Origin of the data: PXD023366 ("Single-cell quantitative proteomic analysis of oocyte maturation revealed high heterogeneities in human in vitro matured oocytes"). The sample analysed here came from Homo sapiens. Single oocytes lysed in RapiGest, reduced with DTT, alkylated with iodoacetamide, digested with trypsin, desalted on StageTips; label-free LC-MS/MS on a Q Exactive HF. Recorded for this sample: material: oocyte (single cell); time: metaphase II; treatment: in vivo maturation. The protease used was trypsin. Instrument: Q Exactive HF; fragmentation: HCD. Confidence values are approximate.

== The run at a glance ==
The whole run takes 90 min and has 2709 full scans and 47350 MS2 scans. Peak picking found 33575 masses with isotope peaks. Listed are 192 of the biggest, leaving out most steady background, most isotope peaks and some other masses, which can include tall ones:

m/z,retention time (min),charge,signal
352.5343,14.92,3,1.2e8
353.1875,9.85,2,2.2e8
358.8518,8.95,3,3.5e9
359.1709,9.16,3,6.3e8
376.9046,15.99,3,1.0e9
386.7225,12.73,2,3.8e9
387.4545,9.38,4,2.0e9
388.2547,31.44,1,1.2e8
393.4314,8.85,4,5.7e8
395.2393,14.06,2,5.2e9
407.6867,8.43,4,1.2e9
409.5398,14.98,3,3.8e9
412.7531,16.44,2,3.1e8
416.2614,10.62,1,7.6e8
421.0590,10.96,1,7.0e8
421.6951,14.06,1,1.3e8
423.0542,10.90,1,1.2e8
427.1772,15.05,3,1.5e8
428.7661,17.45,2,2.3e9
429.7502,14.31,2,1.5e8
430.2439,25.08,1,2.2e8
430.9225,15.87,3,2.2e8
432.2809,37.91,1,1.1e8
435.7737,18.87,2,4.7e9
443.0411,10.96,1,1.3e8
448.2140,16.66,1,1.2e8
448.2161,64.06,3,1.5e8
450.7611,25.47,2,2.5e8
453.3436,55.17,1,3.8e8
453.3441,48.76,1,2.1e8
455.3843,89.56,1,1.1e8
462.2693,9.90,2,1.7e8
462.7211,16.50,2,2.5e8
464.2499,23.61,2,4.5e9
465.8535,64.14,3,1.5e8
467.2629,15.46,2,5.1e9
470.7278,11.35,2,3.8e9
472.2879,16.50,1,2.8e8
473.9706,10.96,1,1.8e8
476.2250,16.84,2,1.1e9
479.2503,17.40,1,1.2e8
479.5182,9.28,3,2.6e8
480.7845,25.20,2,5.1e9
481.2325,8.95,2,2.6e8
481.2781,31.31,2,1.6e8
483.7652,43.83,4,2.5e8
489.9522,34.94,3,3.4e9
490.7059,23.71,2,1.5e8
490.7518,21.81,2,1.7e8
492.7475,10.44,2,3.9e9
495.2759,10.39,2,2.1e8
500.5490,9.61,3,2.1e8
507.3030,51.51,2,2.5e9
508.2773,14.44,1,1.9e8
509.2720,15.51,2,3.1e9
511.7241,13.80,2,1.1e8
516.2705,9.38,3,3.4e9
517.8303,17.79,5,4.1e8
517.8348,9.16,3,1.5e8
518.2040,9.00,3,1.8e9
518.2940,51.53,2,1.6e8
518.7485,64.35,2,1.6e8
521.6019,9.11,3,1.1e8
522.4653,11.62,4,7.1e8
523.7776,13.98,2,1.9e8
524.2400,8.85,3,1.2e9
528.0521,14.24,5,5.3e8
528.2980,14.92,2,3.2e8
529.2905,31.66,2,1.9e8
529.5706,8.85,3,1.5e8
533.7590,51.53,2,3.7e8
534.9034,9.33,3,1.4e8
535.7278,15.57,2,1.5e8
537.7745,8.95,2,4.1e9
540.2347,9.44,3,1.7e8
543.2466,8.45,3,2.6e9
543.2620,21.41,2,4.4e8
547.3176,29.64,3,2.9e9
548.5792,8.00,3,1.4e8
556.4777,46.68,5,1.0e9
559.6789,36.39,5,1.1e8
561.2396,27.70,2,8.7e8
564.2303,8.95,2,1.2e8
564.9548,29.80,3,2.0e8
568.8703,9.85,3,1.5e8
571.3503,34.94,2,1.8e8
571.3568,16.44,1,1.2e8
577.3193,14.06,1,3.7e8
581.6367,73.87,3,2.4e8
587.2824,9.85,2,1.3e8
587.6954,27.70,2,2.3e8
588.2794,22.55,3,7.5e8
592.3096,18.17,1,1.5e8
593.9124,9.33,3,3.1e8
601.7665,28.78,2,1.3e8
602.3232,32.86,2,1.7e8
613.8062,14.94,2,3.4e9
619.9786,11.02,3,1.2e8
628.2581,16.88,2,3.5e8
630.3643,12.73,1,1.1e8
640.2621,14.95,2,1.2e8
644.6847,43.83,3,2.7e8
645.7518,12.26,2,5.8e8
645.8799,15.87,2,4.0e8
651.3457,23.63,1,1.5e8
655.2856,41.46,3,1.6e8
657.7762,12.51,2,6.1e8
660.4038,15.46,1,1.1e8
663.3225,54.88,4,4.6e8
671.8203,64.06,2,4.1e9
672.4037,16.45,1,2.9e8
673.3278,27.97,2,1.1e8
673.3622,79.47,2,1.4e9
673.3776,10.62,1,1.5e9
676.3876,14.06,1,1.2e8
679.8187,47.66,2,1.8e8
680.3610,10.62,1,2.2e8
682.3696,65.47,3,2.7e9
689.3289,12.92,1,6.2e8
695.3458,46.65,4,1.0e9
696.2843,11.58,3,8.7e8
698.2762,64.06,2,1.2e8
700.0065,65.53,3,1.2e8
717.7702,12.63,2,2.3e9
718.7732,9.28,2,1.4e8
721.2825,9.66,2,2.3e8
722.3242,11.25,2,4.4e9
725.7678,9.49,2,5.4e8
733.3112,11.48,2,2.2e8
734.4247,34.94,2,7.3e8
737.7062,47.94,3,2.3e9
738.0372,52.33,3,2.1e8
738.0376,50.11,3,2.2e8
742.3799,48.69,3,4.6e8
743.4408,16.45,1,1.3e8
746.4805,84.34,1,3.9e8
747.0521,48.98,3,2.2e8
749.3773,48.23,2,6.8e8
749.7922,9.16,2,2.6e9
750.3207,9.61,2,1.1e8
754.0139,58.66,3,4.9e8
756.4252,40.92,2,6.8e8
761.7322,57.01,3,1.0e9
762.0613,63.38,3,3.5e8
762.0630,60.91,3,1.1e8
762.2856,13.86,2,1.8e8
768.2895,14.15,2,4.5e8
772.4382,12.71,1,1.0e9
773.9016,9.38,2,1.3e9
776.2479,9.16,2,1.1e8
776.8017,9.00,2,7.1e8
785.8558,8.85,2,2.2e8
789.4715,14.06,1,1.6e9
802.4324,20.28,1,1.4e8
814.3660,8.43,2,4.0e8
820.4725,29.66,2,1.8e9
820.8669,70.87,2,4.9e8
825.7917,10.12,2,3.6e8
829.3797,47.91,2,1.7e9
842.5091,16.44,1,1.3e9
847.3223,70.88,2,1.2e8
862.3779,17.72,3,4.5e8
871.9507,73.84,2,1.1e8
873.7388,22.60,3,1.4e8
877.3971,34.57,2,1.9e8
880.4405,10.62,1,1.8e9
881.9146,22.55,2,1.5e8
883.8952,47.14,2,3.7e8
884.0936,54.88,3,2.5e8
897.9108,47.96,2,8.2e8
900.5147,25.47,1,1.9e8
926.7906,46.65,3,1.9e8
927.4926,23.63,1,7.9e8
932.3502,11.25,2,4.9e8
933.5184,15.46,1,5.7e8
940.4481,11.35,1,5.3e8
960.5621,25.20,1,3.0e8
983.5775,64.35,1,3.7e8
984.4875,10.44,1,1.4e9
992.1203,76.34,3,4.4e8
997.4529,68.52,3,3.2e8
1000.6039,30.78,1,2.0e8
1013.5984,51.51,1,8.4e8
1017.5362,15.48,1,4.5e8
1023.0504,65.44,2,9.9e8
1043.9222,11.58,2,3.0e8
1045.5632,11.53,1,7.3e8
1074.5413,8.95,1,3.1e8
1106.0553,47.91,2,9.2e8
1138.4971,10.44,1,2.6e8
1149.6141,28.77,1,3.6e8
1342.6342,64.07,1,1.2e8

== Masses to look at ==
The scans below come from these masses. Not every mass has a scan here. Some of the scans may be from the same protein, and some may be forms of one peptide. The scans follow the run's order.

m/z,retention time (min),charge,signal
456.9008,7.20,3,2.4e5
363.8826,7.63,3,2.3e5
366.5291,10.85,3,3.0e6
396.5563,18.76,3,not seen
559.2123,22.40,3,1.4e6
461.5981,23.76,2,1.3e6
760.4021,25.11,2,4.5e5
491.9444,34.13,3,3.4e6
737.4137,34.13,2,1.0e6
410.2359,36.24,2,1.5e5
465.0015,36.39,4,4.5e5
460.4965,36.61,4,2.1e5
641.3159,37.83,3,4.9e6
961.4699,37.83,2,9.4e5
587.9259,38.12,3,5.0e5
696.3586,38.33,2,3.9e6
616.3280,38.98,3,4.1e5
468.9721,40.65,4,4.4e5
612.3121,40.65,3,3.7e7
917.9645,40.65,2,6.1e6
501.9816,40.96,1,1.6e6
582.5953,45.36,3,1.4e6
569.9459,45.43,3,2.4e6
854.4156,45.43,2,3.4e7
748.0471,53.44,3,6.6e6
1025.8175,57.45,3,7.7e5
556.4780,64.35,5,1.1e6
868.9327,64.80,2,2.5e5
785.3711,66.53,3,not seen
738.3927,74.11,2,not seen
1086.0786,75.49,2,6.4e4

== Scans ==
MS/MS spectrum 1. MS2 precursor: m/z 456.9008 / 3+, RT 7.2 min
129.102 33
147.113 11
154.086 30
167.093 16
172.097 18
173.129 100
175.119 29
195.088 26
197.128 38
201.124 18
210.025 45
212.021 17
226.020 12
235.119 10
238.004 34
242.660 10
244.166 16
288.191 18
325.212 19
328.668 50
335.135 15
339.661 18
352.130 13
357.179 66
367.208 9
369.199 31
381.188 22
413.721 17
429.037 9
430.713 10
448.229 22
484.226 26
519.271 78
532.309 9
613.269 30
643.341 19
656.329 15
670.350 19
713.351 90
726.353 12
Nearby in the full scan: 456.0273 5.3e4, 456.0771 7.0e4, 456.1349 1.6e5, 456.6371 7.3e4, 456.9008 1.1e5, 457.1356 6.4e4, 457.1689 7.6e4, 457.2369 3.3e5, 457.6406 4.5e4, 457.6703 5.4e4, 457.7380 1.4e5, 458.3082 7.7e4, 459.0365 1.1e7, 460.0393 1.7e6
Peaks accounted for: y3+ at 369.20, y5+ at 613.27, y1+ at 175.12, y4+ at 484.23, b6+ at 643.34, y6+ at 726.35
Top candidate: KVETGQIEN[Deamidated]GHR, probability 0.90
Protein: Isoform 2 of Tetratricopeptide repeat protein 17 (TTC17, Q96AE7-2) (or a close relative)

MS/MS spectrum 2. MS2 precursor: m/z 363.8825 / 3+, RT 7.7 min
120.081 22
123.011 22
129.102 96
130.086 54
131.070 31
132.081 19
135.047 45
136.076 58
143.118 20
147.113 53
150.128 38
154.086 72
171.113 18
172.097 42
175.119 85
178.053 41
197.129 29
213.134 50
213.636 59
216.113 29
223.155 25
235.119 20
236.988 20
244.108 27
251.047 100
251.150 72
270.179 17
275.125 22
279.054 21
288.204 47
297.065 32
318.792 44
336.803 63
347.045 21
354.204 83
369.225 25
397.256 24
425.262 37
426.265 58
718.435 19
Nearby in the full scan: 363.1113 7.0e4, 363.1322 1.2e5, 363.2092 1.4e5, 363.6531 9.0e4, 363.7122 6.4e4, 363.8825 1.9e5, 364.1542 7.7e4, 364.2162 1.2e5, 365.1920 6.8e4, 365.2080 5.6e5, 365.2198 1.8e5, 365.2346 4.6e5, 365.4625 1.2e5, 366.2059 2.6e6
Peaks accounted for: y1-H2O+ at 129.10, y1-NH3+ at 130.09, y1+ at 147.11, y3+ at 397.26, y6+ at 718.44
Top candidate: KGWALHHLK, probability 0.90
Protein: Protein disulfide isomerase CRELD1 (CRELD1, Q96HD1)

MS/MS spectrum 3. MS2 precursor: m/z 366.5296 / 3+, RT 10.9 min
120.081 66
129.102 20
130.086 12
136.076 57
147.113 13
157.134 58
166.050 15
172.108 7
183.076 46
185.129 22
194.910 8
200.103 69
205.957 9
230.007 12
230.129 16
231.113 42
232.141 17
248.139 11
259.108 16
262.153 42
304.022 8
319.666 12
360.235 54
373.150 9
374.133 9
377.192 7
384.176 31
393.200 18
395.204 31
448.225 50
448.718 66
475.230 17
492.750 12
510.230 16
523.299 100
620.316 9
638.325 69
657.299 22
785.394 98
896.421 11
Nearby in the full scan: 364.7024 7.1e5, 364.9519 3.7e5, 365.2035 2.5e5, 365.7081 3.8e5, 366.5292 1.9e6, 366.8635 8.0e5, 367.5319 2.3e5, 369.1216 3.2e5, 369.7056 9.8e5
Peaks accounted for: y4+ at 523.30, y6+ at 785.39, y5+ at 638.33, int. AQ at 200.10, imm(F) at 120.08, y7-NH3++ at 448.72, a2+ at 157.13, imm(Y) at 136.08, y3+ at 360.24, y7-H2O++ at 448.23, y4++ at 262.15, b2+ at 185.13, y1-H2O+ at 129.10, y6++ at 393.20, y1+ at 147.11, y5++ at 319.67, y1-NH3+ at 130.09, y8++ at 492.75, y7-NH3+ at 896.42, y5-H2O+ at 620.32, y3-NH3++ at 172.11, int. YGR at 377.19
Top candidate: LAQFDYGRK, probability 0.99
Protein: ATPase family AAA domain-containing protein 3A (ATAD3A, Q9NVI7) (or a close relative)

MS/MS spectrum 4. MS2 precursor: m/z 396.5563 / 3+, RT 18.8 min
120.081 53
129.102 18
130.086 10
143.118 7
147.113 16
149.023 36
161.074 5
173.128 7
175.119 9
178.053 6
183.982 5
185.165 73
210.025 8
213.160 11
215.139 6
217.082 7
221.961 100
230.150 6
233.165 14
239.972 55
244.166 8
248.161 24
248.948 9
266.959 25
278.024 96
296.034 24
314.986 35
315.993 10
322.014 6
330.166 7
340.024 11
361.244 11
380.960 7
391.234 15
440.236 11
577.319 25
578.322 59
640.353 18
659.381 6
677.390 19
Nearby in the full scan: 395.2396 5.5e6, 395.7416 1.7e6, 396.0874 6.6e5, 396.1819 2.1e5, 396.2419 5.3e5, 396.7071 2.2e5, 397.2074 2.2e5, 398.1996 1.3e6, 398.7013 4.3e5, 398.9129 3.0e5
Peaks accounted for: imm(F) at 120.08, y5+ at 640.35, a2+ at 233.17, y3+ at 440.24, y1+ at 175.12
Top candidate: FLSSLSIHQR, probability 0.90
Protein: Zinc finger protein 840 (ZNF840P, A6NDX5)

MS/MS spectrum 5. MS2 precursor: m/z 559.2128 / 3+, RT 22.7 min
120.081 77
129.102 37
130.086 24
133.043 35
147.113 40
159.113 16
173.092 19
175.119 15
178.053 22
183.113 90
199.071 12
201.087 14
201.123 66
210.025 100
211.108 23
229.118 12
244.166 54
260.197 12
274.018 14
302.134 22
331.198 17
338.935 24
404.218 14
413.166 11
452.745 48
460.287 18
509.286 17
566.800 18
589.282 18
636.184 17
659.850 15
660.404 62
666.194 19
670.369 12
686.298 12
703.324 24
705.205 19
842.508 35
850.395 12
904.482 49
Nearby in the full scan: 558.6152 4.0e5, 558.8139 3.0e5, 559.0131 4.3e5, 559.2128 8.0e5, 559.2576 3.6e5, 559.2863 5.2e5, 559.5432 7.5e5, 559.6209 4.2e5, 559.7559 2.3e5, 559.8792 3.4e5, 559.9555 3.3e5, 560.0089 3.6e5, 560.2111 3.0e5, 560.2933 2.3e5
Peaks accounted for: imm(F) at 120.08, y2+ at 244.17, y1+ at 147.11, y1-H2O+ at 129.10, imm(C(cam)) at 133.04, y6+ at 703.32, y1-NH3+ at 130.09, a2+ at 173.09, b6+ at 666.19, y5+ at 589.28, y3+ at 331.20, b2+ at 201.09, y7+ at 850.40, y6-NH3+ at 686.30
Top candidate: AESPEVC[Carbamidomethyl]FNEESPK with an iron(III) ion in place of three protons (+52.911 Da); the site is not settled, probability 0.90
Protein: Afamin (AFM, P43652)

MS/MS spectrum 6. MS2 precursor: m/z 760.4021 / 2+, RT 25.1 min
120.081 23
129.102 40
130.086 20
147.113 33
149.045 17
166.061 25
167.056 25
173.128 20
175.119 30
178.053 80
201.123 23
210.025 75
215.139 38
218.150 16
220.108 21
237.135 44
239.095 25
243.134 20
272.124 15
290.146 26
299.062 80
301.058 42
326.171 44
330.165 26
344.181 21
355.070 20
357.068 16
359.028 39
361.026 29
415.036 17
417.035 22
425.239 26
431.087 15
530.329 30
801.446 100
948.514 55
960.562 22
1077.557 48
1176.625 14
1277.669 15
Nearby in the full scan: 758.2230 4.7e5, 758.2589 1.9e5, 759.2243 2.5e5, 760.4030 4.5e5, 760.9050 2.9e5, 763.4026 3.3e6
Peaks accounted for: y8+ at 801.45, y9+ at 948.51, y10+ at 1077.56, b3-H2O+ at 326.17, y1-H2O+ at 129.10, a2+ at 215.14, y1+ at 147.11, y5+ at 530.33, b4-H2O+ at 425.24, int. TVE at 330.17, imm(F) at 120.08, b3+ at 344.18, y1-NH3+ at 130.09, b2+ at 243.13, y12+ at 1277.67, int. PSS at 272.12, y11+ at 1176.63
Top candidate: EITVEFPSSPGTKK, probability 0.99
Protein: Zona pellucida sperm-binding protein 2 (ZP2, Q05996)

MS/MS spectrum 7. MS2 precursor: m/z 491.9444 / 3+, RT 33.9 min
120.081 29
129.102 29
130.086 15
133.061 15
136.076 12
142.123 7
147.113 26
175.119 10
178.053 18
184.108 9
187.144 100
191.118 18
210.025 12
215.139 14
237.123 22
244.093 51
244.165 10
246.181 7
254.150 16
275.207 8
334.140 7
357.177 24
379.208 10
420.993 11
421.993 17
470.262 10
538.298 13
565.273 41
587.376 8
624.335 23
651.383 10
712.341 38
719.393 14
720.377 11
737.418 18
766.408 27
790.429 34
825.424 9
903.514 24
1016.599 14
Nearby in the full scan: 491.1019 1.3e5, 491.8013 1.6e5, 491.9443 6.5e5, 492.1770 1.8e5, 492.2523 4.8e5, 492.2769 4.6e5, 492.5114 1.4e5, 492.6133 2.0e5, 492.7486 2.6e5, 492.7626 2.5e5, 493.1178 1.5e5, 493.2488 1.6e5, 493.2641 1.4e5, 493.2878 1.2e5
Peaks accounted for: a2+ at 187.14, y7+ at 790.43, y1-H2O+ at 129.10, y1+ at 147.11, int. IDQ at 357.18, y8+ at 903.51, b7-H2O+ at 737.42, y1-NH3+ at 130.09, y9+ at 1016.60, b2+ at 215.14, y6+ at 719.39, int. IDQL at 470.26, y2+ at 275.21
Top candidate: TIDQLLADESLKK, probability 0.99
Protein: Inactive protein-arginine deiminase type-6 (PADI6, Q6TGC4)

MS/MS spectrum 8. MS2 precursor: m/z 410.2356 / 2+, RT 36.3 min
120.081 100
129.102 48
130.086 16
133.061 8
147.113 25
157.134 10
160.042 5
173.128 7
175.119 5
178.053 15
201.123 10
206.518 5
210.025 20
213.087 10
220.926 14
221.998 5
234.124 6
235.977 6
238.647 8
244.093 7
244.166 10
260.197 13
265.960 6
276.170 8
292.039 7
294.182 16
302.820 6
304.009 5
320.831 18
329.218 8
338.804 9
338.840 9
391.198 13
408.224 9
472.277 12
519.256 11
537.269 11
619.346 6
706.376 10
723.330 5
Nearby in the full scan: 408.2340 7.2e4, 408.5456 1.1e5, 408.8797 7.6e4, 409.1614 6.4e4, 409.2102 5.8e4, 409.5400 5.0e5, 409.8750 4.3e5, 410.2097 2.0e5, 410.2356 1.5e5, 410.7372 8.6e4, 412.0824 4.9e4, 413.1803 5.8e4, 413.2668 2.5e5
Peaks accounted for: imm(F) at 120.08, y1-H2O+ at 129.10, y1+ at 147.11, y1-NH3+ at 130.09, y2+ at 260.20, y4+ at 472.28, b2+ at 201.12, y6+ at 706.38, a2+ at 173.13, y5+ at 619.35
Top candidate: ISFPDLK, probability 0.95
Protein: Hyaluronan synthase 3 (HAS3, O00219)

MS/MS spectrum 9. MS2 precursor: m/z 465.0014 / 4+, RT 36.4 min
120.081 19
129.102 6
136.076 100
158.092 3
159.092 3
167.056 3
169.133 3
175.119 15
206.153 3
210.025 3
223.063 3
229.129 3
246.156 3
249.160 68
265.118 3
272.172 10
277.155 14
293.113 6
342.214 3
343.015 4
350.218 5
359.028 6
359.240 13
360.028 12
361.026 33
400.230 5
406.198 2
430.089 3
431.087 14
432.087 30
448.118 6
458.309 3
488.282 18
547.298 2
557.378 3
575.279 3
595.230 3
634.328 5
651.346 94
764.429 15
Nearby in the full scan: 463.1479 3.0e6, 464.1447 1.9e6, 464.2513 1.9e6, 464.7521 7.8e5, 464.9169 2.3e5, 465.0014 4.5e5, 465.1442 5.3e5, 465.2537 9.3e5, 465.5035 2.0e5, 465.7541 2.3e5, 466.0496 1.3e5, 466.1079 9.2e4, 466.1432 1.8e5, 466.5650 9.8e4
Peaks accounted for: imm(F) at 120.08, y1+ at 175.12, y2+ at 272.17, y5+ at 634.33, b3+ at 350.22, y3+ at 400.23, y1-NH3+ at 158.09, y4+ at 547.30
Top candidate: VLHMVGDKPVFSFQPR, probability 0.90
Protein: Serine--tRNA ligase, mitochondrial (SARS2, Q9NP81)

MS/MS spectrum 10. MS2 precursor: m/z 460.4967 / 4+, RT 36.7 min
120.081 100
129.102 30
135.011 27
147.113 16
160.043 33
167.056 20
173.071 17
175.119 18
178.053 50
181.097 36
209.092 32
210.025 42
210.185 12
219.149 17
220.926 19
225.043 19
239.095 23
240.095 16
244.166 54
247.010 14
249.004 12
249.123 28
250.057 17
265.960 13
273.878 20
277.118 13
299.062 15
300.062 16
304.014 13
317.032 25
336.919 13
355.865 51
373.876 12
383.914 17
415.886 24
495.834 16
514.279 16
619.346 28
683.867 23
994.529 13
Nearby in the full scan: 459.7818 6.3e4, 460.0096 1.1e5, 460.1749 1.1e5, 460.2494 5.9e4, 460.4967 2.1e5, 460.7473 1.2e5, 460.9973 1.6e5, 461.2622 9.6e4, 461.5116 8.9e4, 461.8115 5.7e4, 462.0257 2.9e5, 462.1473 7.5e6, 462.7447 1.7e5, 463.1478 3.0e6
Peaks accounted for: imm(F) at 120.08, y2+ at 244.17, b2-H2O+ at 209.09, y1-H2O+ at 129.10, y10++ at 619.35, y11++ at 683.87, y1+ at 147.11
Top candidate: EPVFEFVRPPPYHPK, probability 0.85
Protein: Large ribosomal subunit protein mL38 (MRPL38, Q96DV4)

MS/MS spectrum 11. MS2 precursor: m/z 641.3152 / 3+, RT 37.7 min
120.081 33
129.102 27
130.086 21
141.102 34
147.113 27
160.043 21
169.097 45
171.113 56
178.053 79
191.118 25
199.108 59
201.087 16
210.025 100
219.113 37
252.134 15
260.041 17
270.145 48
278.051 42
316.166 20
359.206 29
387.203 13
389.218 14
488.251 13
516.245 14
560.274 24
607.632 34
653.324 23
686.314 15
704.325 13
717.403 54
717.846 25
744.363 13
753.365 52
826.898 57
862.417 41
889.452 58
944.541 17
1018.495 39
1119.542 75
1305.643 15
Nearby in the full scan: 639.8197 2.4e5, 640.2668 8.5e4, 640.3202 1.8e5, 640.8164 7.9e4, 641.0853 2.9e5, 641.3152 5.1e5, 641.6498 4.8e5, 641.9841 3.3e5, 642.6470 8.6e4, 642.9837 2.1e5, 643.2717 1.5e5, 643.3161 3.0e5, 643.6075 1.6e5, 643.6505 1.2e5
Peaks accounted for: y9+ at 1119.54, b2+ at 199.11, y7+ at 889.45, y14++ at 826.90, a2+ at 171.11, y5+ at 717.40, y13++ at 753.37, b3+ at 270.15, int. PA at 169.10, y15++ at 862.42, y8+ at 1018.50, int. AF at 219.11, y16+++ at 607.63, int. PA-CO at 141.10, imm(F) at 120.08, y5++ at 359.21, y1+ at 147.11, y1-H2O+ at 129.10, int. AF-CO at 191.12, y12++ at 717.85, y9++ at 560.27, y11++ at 653.32, y1-NH3+ at 130.09, int. PAF at 316.17, int. AE at 201.09, b3-H2O+ at 252.13, y11+ at 1305.64, b7-H2O+ at 686.31, int. PAFAE at 516.25, y13-H2O++ at 744.36, b7+ at 704.33, b5+ at 488.25, int. PAFA at 387.20
Top candidate: TPAFAESVTEGDVRWEK, probability 0.99
Protein: Dihydrolipoyllysine-residue succinyltransferase component of 2-oxoglutarate dehydrogenase complex, mitochondrial (DLST, P36957)

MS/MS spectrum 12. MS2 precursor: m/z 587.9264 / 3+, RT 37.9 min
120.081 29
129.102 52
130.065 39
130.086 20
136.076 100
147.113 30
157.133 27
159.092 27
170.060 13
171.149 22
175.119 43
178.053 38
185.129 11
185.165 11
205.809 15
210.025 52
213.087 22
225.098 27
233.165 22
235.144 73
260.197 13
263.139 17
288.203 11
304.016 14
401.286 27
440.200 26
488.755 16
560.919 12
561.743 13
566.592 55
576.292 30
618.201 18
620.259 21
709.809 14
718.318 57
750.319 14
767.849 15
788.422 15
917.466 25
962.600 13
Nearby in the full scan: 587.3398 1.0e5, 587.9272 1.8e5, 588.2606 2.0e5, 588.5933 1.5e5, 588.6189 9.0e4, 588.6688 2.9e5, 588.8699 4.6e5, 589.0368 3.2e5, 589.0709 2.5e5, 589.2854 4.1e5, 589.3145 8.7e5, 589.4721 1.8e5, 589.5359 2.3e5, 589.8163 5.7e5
Peaks accounted for: imm(Y) at 136.08, a2+ at 235.14, y12-CH4SO++ at 718.32, precursor-CH4SO+++ at 566.59, y1+ at 175.12, y4+ at 576.29, y10++ at 620.26, b2+ at 263.14, y12++ at 750.32, y2+ at 288.20
Top candidate: YVM[Oxidation]LPVADQDQC[Carbamidomethyl]IR with a calcium ion in place of two protons (+37.947 Da) (unlocalised), probability 0.40
Protein: Haptoglobin (HP, P00738), if the peptide is right

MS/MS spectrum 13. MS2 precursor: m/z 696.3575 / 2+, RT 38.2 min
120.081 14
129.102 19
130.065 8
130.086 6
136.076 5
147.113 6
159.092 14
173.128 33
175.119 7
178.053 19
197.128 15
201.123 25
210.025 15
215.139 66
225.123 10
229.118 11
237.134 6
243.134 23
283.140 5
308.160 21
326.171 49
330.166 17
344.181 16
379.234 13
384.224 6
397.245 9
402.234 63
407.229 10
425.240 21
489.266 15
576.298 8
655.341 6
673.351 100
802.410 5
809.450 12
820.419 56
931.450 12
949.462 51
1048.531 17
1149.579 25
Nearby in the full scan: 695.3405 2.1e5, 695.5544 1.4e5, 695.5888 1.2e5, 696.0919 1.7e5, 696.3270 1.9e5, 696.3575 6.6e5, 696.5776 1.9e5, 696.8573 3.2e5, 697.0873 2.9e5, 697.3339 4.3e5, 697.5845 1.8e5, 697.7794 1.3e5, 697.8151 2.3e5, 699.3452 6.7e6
Against scan 6, this peptide measures about 128.09 Da lighter. Shared peaks include scan 6's b2+, b3+ and y1+. Moved by the same mass: that scan's y5+ to 402.23 (y4+ here), y8+ to 673.35 (y7+ here), y9+ to 820.42 (y8+ here), y10+ to 949.46 (y9+ here), y11+ to 1048.53 (y10+ here).
Peaks accounted for: y7+ at 673.35, a2+ at 215.14, y4+ at 402.23, y8+ at 820.42, y9+ at 949.46, b3-H2O+ at 326.17, int. TV-CO at 173.13, int. TV at 201.12, y11+ at 1149.58, b2+ at 243.13, b4-H2O+ at 425.24, y1-H2O+ at 129.10, y10+ at 1048.53, int. TVE at 330.17, b3+ at 344.18, y5+ at 489.27, imm(F) at 120.08, y9-H2O+ at 931.45, int. VE at 229.12, b2-H2O+ at 225.12, y6+ at 576.30, y1-NH3+ at 130.09, y1+ at 147.11, y7-H2O+ at 655.34, y4-H2O+ at 384.22, y8-H2O+ at 802.41
Top candidate: EITVEFPSSPGTK, probability 0.99
Protein: Zona pellucida sperm-binding protein 2 (ZP2, Q05996)

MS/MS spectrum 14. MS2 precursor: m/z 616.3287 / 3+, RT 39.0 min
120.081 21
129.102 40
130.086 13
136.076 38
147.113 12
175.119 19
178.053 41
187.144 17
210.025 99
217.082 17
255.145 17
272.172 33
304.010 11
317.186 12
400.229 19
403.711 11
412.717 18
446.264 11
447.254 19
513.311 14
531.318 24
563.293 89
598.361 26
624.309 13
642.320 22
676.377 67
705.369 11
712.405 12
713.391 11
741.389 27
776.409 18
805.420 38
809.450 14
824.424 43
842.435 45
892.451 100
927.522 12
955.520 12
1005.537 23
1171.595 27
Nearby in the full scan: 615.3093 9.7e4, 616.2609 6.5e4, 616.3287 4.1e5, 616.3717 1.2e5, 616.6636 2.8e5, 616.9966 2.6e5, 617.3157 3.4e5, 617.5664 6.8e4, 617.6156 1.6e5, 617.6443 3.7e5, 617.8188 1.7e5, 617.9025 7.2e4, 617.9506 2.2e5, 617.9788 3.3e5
Peaks accounted for: y7+ at 892.45, y4+ at 563.29, y5+ at 676.38, b7+ at 842.44, b7-H2O+ at 824.42, imm(Y) at 136.08, y6+ at 805.42, y2+ at 272.17, b6+ at 741.39, b10+ at 1171.60, y8+ at 1005.54, b5+ at 642.32, y1+ at 175.12, y3+ at 400.23, b7-H2O++ at 412.72, int. SE at 217.08, y2-NH3+ at 255.15, b5-H2O+ at 624.31, a8+ at 927.52, b8+ at 955.52, a6+ at 713.39
Top candidate: ELRDQVTISEIYQPR, probability 0.99
Protein: NACHT, LRR and PYD domains-containing protein 4 (NLRP4, Q96MN2)

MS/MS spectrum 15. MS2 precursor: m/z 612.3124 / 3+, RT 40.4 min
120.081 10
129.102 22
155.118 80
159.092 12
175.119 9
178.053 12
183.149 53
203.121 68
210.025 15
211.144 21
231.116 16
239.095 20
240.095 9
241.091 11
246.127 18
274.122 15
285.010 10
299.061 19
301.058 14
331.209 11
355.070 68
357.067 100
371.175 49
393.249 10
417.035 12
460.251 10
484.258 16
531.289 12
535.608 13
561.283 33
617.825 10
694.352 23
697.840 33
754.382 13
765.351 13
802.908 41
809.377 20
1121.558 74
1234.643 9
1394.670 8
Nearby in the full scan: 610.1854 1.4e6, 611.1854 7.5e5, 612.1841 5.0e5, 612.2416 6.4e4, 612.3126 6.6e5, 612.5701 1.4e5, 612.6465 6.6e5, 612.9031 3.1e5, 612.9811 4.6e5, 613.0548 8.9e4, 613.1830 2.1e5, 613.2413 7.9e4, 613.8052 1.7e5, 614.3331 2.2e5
Peaks accounted for: y10+ at 1121.56, a2+ at 203.12, int. PIC[Carbamidomethyl] at 371.18, y14++ at 802.91, y12++ at 697.84, y10++ at 561.28, y6+ at 694.35, y7+ at 809.38, int. PIC[Carbamidomethyl]L at 484.26, b2+ at 231.12, y14+++ at 535.61, y13++ at 754.38, y5+ at 531.29, y3+ at 331.21, y11++ at 617.83, y4+ at 460.25, y11+ at 1234.64, y1+ at 175.12, y12+ at 1394.67
Top candidate: VMPIC[Carbamidomethyl]LPSKDYAEVGR, probability 0.99
Protein: Haptoglobin (HP, P00738)

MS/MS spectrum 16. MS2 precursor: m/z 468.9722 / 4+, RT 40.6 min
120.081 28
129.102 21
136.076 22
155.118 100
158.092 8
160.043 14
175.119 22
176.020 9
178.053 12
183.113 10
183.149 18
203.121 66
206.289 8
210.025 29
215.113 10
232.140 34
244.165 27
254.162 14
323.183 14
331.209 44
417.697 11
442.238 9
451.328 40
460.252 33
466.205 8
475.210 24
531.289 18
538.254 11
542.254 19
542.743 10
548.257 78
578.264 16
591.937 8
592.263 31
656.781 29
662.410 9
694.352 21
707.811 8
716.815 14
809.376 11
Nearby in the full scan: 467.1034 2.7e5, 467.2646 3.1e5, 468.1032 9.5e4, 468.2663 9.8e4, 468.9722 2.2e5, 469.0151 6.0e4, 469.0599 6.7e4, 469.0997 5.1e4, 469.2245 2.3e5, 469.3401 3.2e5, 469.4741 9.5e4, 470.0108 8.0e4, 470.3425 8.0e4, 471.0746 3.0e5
Relative to scan 15, this peptide measures about 37.94 Da heavier. Recurring here: that scan's y1+, y3+, y4+, y5+ and y6+. Shifted by that mass, divided by the ion's charge: scan 15's y12++ to 716.82, y14+++ to 548.26.
Peaks accounted for: y14+++ at 548.26, a2+ at 203.12, y3+ at 331.21, y2+ at 232.14, y4+ at 460.25, y1+ at 175.12, imm(Y) at 136.08, y6+ at 694.35, y5+ at 531.29, y12++ at 716.82, y2-NH3+ at 215.11, y4-H2O+ at 442.24, y15+++ at 591.94, y12-H2O++ at 707.81, y1-NH3+ at 158.09
Top candidate: VMPIC[Carbamidomethyl]LPSKDYAEVGR and a calcium ion in place of two protons (+37.947 Da), position not fixed by the fragments, probability 0.90
Protein: Haptoglobin (HP, P00738)

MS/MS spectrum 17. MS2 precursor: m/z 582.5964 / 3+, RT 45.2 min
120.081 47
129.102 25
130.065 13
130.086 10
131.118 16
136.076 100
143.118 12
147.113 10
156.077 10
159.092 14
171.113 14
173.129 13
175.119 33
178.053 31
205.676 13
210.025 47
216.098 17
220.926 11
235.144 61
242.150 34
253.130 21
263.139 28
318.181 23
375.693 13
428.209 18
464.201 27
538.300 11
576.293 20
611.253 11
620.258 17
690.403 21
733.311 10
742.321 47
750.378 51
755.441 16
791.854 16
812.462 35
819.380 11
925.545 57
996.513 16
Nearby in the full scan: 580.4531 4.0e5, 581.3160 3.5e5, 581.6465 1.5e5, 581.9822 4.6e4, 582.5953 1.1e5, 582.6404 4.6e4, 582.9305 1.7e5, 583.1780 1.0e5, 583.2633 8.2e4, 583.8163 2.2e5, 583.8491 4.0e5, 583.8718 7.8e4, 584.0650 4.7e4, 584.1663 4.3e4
Peaks accounted for: imm(Y) at 136.08, a2+ at 235.14, y12++ at 742.32, y1+ at 175.12, b2+ at 263.14, y4+ at 576.29, y10++ at 620.26, y13++ at 791.85, y10-H2O++ at 611.25, y6+ at 819.38, y12-H2O++ at 733.31
Top candidate: YVMLPVADQDQC[Carbamidomethyl]IR + a potassium ion in place of a proton (+37.956 Da) (site open), probability 0.40
Protein: Haptoglobin (HP, P00738), if the peptide is right

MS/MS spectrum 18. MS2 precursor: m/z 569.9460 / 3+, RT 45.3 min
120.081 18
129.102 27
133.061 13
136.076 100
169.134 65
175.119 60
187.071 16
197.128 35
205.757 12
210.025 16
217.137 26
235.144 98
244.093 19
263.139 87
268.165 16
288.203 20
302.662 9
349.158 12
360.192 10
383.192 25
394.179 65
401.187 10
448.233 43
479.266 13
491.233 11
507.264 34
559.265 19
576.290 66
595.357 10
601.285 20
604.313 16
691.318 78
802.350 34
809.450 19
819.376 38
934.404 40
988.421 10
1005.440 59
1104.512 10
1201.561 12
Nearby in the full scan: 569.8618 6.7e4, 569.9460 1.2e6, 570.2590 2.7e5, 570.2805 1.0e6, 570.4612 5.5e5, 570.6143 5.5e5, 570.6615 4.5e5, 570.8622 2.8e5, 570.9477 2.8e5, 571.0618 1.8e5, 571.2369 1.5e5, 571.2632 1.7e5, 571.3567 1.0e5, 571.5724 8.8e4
Peaks accounted for: imm(Y) at 136.08, a2+ at 235.14, b2+ at 263.14, y5+ at 691.32, y4+ at 576.29, int. PV-CO at 169.13, b3+ at 394.18, y1+ at 175.12, y8+ at 1005.44, y3+ at 448.23, y7+ at 934.40, y6+ at 819.38, int. PV at 197.13, b4+ at 507.26, y6-NH3+ at 802.35, int. PVAD at 383.19, y2+ at 288.20, y10++ at 601.29, y4-NH3+ at 559.27, int. DQ at 244.09, int. AD at 187.07, b5+ at 604.31, int. PVA at 268.17, a4+ at 479.27, y10+ at 1201.56, y6-H2O++ at 401.19, y8-NH3+ at 988.42, y9+ at 1104.51
Top candidate: YVMLPVADQDQC[Carbamidomethyl]IR, probability 0.99
Protein: Haptoglobin (HP, P00738)

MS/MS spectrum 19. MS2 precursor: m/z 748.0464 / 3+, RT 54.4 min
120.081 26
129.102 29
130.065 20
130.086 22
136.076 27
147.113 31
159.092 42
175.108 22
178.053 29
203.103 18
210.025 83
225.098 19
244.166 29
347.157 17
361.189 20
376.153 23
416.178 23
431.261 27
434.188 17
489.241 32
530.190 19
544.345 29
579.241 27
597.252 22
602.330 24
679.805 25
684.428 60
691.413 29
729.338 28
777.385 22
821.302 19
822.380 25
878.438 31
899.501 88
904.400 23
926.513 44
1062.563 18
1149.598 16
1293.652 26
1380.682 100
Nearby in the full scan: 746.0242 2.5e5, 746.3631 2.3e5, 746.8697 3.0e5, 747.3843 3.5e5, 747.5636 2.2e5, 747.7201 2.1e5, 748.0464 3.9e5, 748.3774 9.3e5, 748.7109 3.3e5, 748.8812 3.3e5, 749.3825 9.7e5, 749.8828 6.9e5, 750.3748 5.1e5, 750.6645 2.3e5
Peaks accounted for: b12+ at 1380.68, b4+ at 489.24, y1+ at 147.11, y1-H2O+ at 129.10, y11+ at 1293.65, imm(F) at 120.08, b5+ at 602.33, b3+ at 376.15, y1-NH3+ at 130.09, y18++ at 1062.56
Top candidate: DM[Oxidation]IILEKSEFSALRAENEK isolated at M+3, probability 0.65
Protein: Mitochondrial calcium uniporter regulator 1 (MCUR1, Q96AQ8), if the peptide is right

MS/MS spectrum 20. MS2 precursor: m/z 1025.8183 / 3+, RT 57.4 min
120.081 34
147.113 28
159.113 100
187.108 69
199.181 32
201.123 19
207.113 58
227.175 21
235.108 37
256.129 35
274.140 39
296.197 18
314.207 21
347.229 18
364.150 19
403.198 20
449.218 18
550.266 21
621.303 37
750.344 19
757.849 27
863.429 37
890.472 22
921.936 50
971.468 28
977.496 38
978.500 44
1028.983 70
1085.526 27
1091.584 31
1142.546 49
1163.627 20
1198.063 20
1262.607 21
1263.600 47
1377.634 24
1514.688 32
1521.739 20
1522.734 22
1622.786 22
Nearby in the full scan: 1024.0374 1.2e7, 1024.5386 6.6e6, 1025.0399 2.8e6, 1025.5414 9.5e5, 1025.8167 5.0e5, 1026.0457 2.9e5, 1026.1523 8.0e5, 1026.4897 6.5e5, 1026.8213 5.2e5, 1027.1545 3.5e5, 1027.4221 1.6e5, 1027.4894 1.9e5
Peaks accounted for: a2+ at 159.11, y19++ at 1028.98, b2+ at 187.11, int. SF-CO at 207.11, y17++ at 921.94, y21++ at 1142.55, b23++ at 1263.60, b3+ at 274.14, y8+ at 863.43, int. SF at 235.11, y6+ at 621.30, b3-H2O+ at 256.13, imm(F) at 120.08, y14+ at 1514.69, y18++ at 971.47, y1+ at 147.11, y20++ at 1085.53, y14++ at 757.85, y13+ at 1377.63, y5+ at 550.27, y12+ at 1262.61, b4-H2O+ at 403.20, y22-NH3++ at 1198.06, y7+ at 750.34, int. SFE at 364.15, y4+ at 449.22
Top candidate: SVSFENQNIDVSQLHDNGIDLEATNGMK, probability 0.99
Protein: Zona pellucida sperm-binding protein 2 (ZP2, Q05996)

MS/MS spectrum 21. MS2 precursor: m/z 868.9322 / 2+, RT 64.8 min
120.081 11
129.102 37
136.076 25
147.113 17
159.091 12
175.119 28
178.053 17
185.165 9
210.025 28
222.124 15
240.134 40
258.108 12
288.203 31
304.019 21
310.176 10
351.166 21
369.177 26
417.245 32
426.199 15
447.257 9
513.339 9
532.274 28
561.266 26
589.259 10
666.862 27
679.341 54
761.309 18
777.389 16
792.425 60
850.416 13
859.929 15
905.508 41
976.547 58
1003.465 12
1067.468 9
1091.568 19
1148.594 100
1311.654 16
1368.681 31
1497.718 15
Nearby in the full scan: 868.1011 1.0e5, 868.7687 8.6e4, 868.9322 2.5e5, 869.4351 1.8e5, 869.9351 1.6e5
Peaks accounted for: y10+ at 1148.59, y6+ at 792.43, y8+ at 976.55, y5+ at 679.34, y7+ at 905.51, b2+ at 240.13, y3+ at 417.25, y12+ at 1368.68, y2+ at 288.20, y4+ at 532.27, y1+ at 175.12, b3+ at 369.18, a5+ at 561.27, imm(Y) at 136.08, b3-H2O+ at 351.17, y9+ at 1091.57, b7+ at 761.31, y11+ at 1311.65, y13+ at 1497.72, precursor-H2O++ at 859.93, b2-H2O+ at 222.12, b4+ at 426.20, imm(F) at 120.08, b5+ at 589.26
Top candidate: [Gln->pyro-Glu]-QKEGYGDALLFDELR, probability 0.99
Protein: Inactive protein-arginine deiminase type-6 (PADI6, Q6TGC4)

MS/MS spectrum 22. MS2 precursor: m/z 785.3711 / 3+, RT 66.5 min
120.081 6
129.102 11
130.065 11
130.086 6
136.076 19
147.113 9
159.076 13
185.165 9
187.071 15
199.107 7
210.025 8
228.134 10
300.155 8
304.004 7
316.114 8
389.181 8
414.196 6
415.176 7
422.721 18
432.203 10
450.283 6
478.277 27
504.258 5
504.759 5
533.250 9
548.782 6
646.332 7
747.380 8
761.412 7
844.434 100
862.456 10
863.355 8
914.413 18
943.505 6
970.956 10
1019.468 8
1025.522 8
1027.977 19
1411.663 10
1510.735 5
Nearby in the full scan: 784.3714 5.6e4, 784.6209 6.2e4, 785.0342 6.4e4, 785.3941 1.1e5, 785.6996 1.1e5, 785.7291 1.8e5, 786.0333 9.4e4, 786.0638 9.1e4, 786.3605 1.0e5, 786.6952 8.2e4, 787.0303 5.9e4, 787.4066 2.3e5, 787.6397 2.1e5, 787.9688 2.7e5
Peaks accounted for: y17++ at 1027.98, y15++ at 914.41, b2+ at 187.07, a2+ at 159.08, y1-H2O+ at 129.10, y16++ at 970.96, y1+ at 147.11, b3+ at 300.16, y17-NH3++ at 1019.47, y1-NH3+ at 130.09, b4+ at 414.20
Top candidate: DALNLAQMQEQTLQLEQQSK and a calcium ion in place of two protons (+37.947 Da), position not fixed by the fragments, probability 0.40
Protein: ATPase family AAA domain-containing protein 3A (ATAD3A, Q9NVI7) (or a close relative), if the peptide is right

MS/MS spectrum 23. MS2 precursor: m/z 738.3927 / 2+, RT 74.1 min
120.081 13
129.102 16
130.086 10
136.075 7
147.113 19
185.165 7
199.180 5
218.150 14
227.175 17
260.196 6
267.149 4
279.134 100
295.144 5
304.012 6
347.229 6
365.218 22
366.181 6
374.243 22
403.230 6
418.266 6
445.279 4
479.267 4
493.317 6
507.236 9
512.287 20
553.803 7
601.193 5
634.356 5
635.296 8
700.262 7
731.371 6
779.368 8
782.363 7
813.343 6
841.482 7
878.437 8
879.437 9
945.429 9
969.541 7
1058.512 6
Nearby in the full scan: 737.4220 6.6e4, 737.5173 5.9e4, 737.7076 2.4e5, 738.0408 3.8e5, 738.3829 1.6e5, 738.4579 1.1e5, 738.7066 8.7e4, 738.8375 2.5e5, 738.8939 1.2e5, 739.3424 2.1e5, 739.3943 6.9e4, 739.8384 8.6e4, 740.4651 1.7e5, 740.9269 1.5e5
Peaks accounted for: y1+ at 147.11, y1-H2O+ at 129.10, imm(F) at 120.08, y1-NH3+ at 130.09, b4+ at 507.24, b7+ at 945.43, b5+ at 635.30, b6+ at 782.36, y9++ at 553.80, imm(Y) at 136.08, y8+ at 969.54, y7+ at 841.48, y3+ at 347.23, y2+ at 260.20, b8+ at 1058.51, y4+ at 418.27
Top candidate: C[Pyro-carbamidomethyl]LLHQFYLASLK, probability 0.70
Protein: Zona pellucida sperm-binding protein 2 (ZP2, Q05996), if the peptide is right

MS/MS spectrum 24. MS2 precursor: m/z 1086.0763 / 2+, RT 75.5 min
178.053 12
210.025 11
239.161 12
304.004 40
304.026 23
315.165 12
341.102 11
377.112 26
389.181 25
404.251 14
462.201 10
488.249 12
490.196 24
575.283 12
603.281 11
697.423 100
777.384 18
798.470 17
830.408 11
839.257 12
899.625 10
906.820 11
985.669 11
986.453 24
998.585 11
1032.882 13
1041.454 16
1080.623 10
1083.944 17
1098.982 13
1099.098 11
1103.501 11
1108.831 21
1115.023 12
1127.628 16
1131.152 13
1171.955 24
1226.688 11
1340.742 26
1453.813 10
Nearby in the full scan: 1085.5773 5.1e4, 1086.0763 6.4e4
Peaks accounted for: y7+ at 697.42, b3+ at 377.11, y13+ at 1340.74, b4+ at 490.20, y8+ at 798.47, y11+ at 1127.63, y4+ at 404.25, a5+ at 575.28, int. M[Oxidation]LLN at 488.25, b5+ at 603.28, y10+ at 998.59, b7+ at 830.41, y12+ at 1226.69, y14+ at 1453.81, a4+ at 462.20
Top candidate: NDM[Oxidation]LLNINVESLTPPVASVK isolated at M+1, probability 0.99
Protein: Zona pellucida sperm-binding protein 2 (ZP2, Q05996)

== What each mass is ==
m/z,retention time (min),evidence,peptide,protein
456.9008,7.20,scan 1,KVETGQIEN[Deamidated]GHR,TTC17 (or a close relative)
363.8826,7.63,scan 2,KGWALHHLK,CRELD1
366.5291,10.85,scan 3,LAQFDYGRK,ATAD3A (or a close relative)
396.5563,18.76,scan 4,FLSSLSIHQR,ZNF840P
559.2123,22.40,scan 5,AESPEVC[Carbamidomethyl]FNEESPK with an iron(III) ion in place of three protons (+52.911 Da); the site is not settled,AFM
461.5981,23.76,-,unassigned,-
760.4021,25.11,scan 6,EITVEFPSSPGTKK,ZP2
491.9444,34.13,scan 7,TIDQLLADESLKK,PADI6
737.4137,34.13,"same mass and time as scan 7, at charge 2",TIDQLLADESLKK,PADI6
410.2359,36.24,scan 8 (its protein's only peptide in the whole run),ISFPDLK,HAS3 (rests on one peptide)
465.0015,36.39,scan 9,VLHMVGDKPVFSFQPR,SARS2
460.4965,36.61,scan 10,EPVFEFVRPPPYHPK,MRPL38
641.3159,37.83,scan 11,TPAFAESVTEGDVRWEK,DLST
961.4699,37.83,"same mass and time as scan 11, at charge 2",TPAFAESVTEGDVRWEK,DLST
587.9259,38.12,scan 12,"YVM[Oxidation]LPVADQDQC[Carbamidomethyl]IR, carrying a calcium ion in place of two protons (+37.947 Da) at an undetermined site (only a guess)","HP, if the peptide is right"
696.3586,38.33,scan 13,EITVEFPSSPGTK,ZP2
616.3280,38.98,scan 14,ELRDQVTISEIYQPR,NLRP4
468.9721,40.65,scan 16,"VMPIC[Carbamidomethyl]LPSKDYAEVGR, carrying a calcium ion in place of two protons (+37.947 Da) at an undetermined site",HP
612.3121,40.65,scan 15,VMPIC[Carbamidomethyl]LPSKDYAEVGR,HP
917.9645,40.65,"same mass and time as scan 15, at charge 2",VMPIC[Carbamidomethyl]LPSKDYAEVGR,HP
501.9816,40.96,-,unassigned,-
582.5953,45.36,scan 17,YVMLPVADQDQC[Carbamidomethyl]IR + a potassium ion in place of a proton (+37.956 Da) (site open) (only a guess),"HP, if the peptide is right"
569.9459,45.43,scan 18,YVMLPVADQDQC[Carbamidomethyl]IR,HP
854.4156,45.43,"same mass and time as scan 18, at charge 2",YVMLPVADQDQC[Carbamidomethyl]IR,HP
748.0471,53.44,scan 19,DM[Oxidation]IILEKSEFSALRAENEK isolated at M+3 (uncertain),"MCUR1, if the peptide is right"
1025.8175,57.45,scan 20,SVSFENQNIDVSQLHDNGIDLEATNGMK,ZP2
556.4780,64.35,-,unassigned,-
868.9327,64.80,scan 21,[Gln->pyro-Glu]-QKEGYGDALLFDELR,PADI6
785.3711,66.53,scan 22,DALNLAQMQEQTLQLEQQSK with a calcium ion in place of two protons (+37.947 Da); the site is not settled (only a guess),"ATAD3A (or a close relative), if the peptide is right"
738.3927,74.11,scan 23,C[Pyro-carbamidomethyl]LLHQFYLASLK (uncertain),"ZP2, if the peptide is right"
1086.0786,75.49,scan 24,NDM[Oxidation]LLNINVESLTPPVASVK isolated at M+1,ZP2

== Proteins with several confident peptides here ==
- Scans 6, 13, 20 and 24: 4 peptides of Zona pellucida sperm-binding protein 2 (ZP2, Q05996). These scans cover residues 59-72, 286-313 and 470-489 of its 745 residues. Scan 23 may belong here too.
- Scans 7 and 21: 2 peptides of Inactive protein-arginine deiminase type-6 (PADI6, Q6TGC4). These scans cover residues 518-532 and 545-557 of its 694 residues.
- Scans 15, 16 and 18: 2 peptides of Haptoglobin (HP, P00738). These scans cover residues 262-277 and 298-311 of its 406 residues. Scans 12 and 17 may belong here too.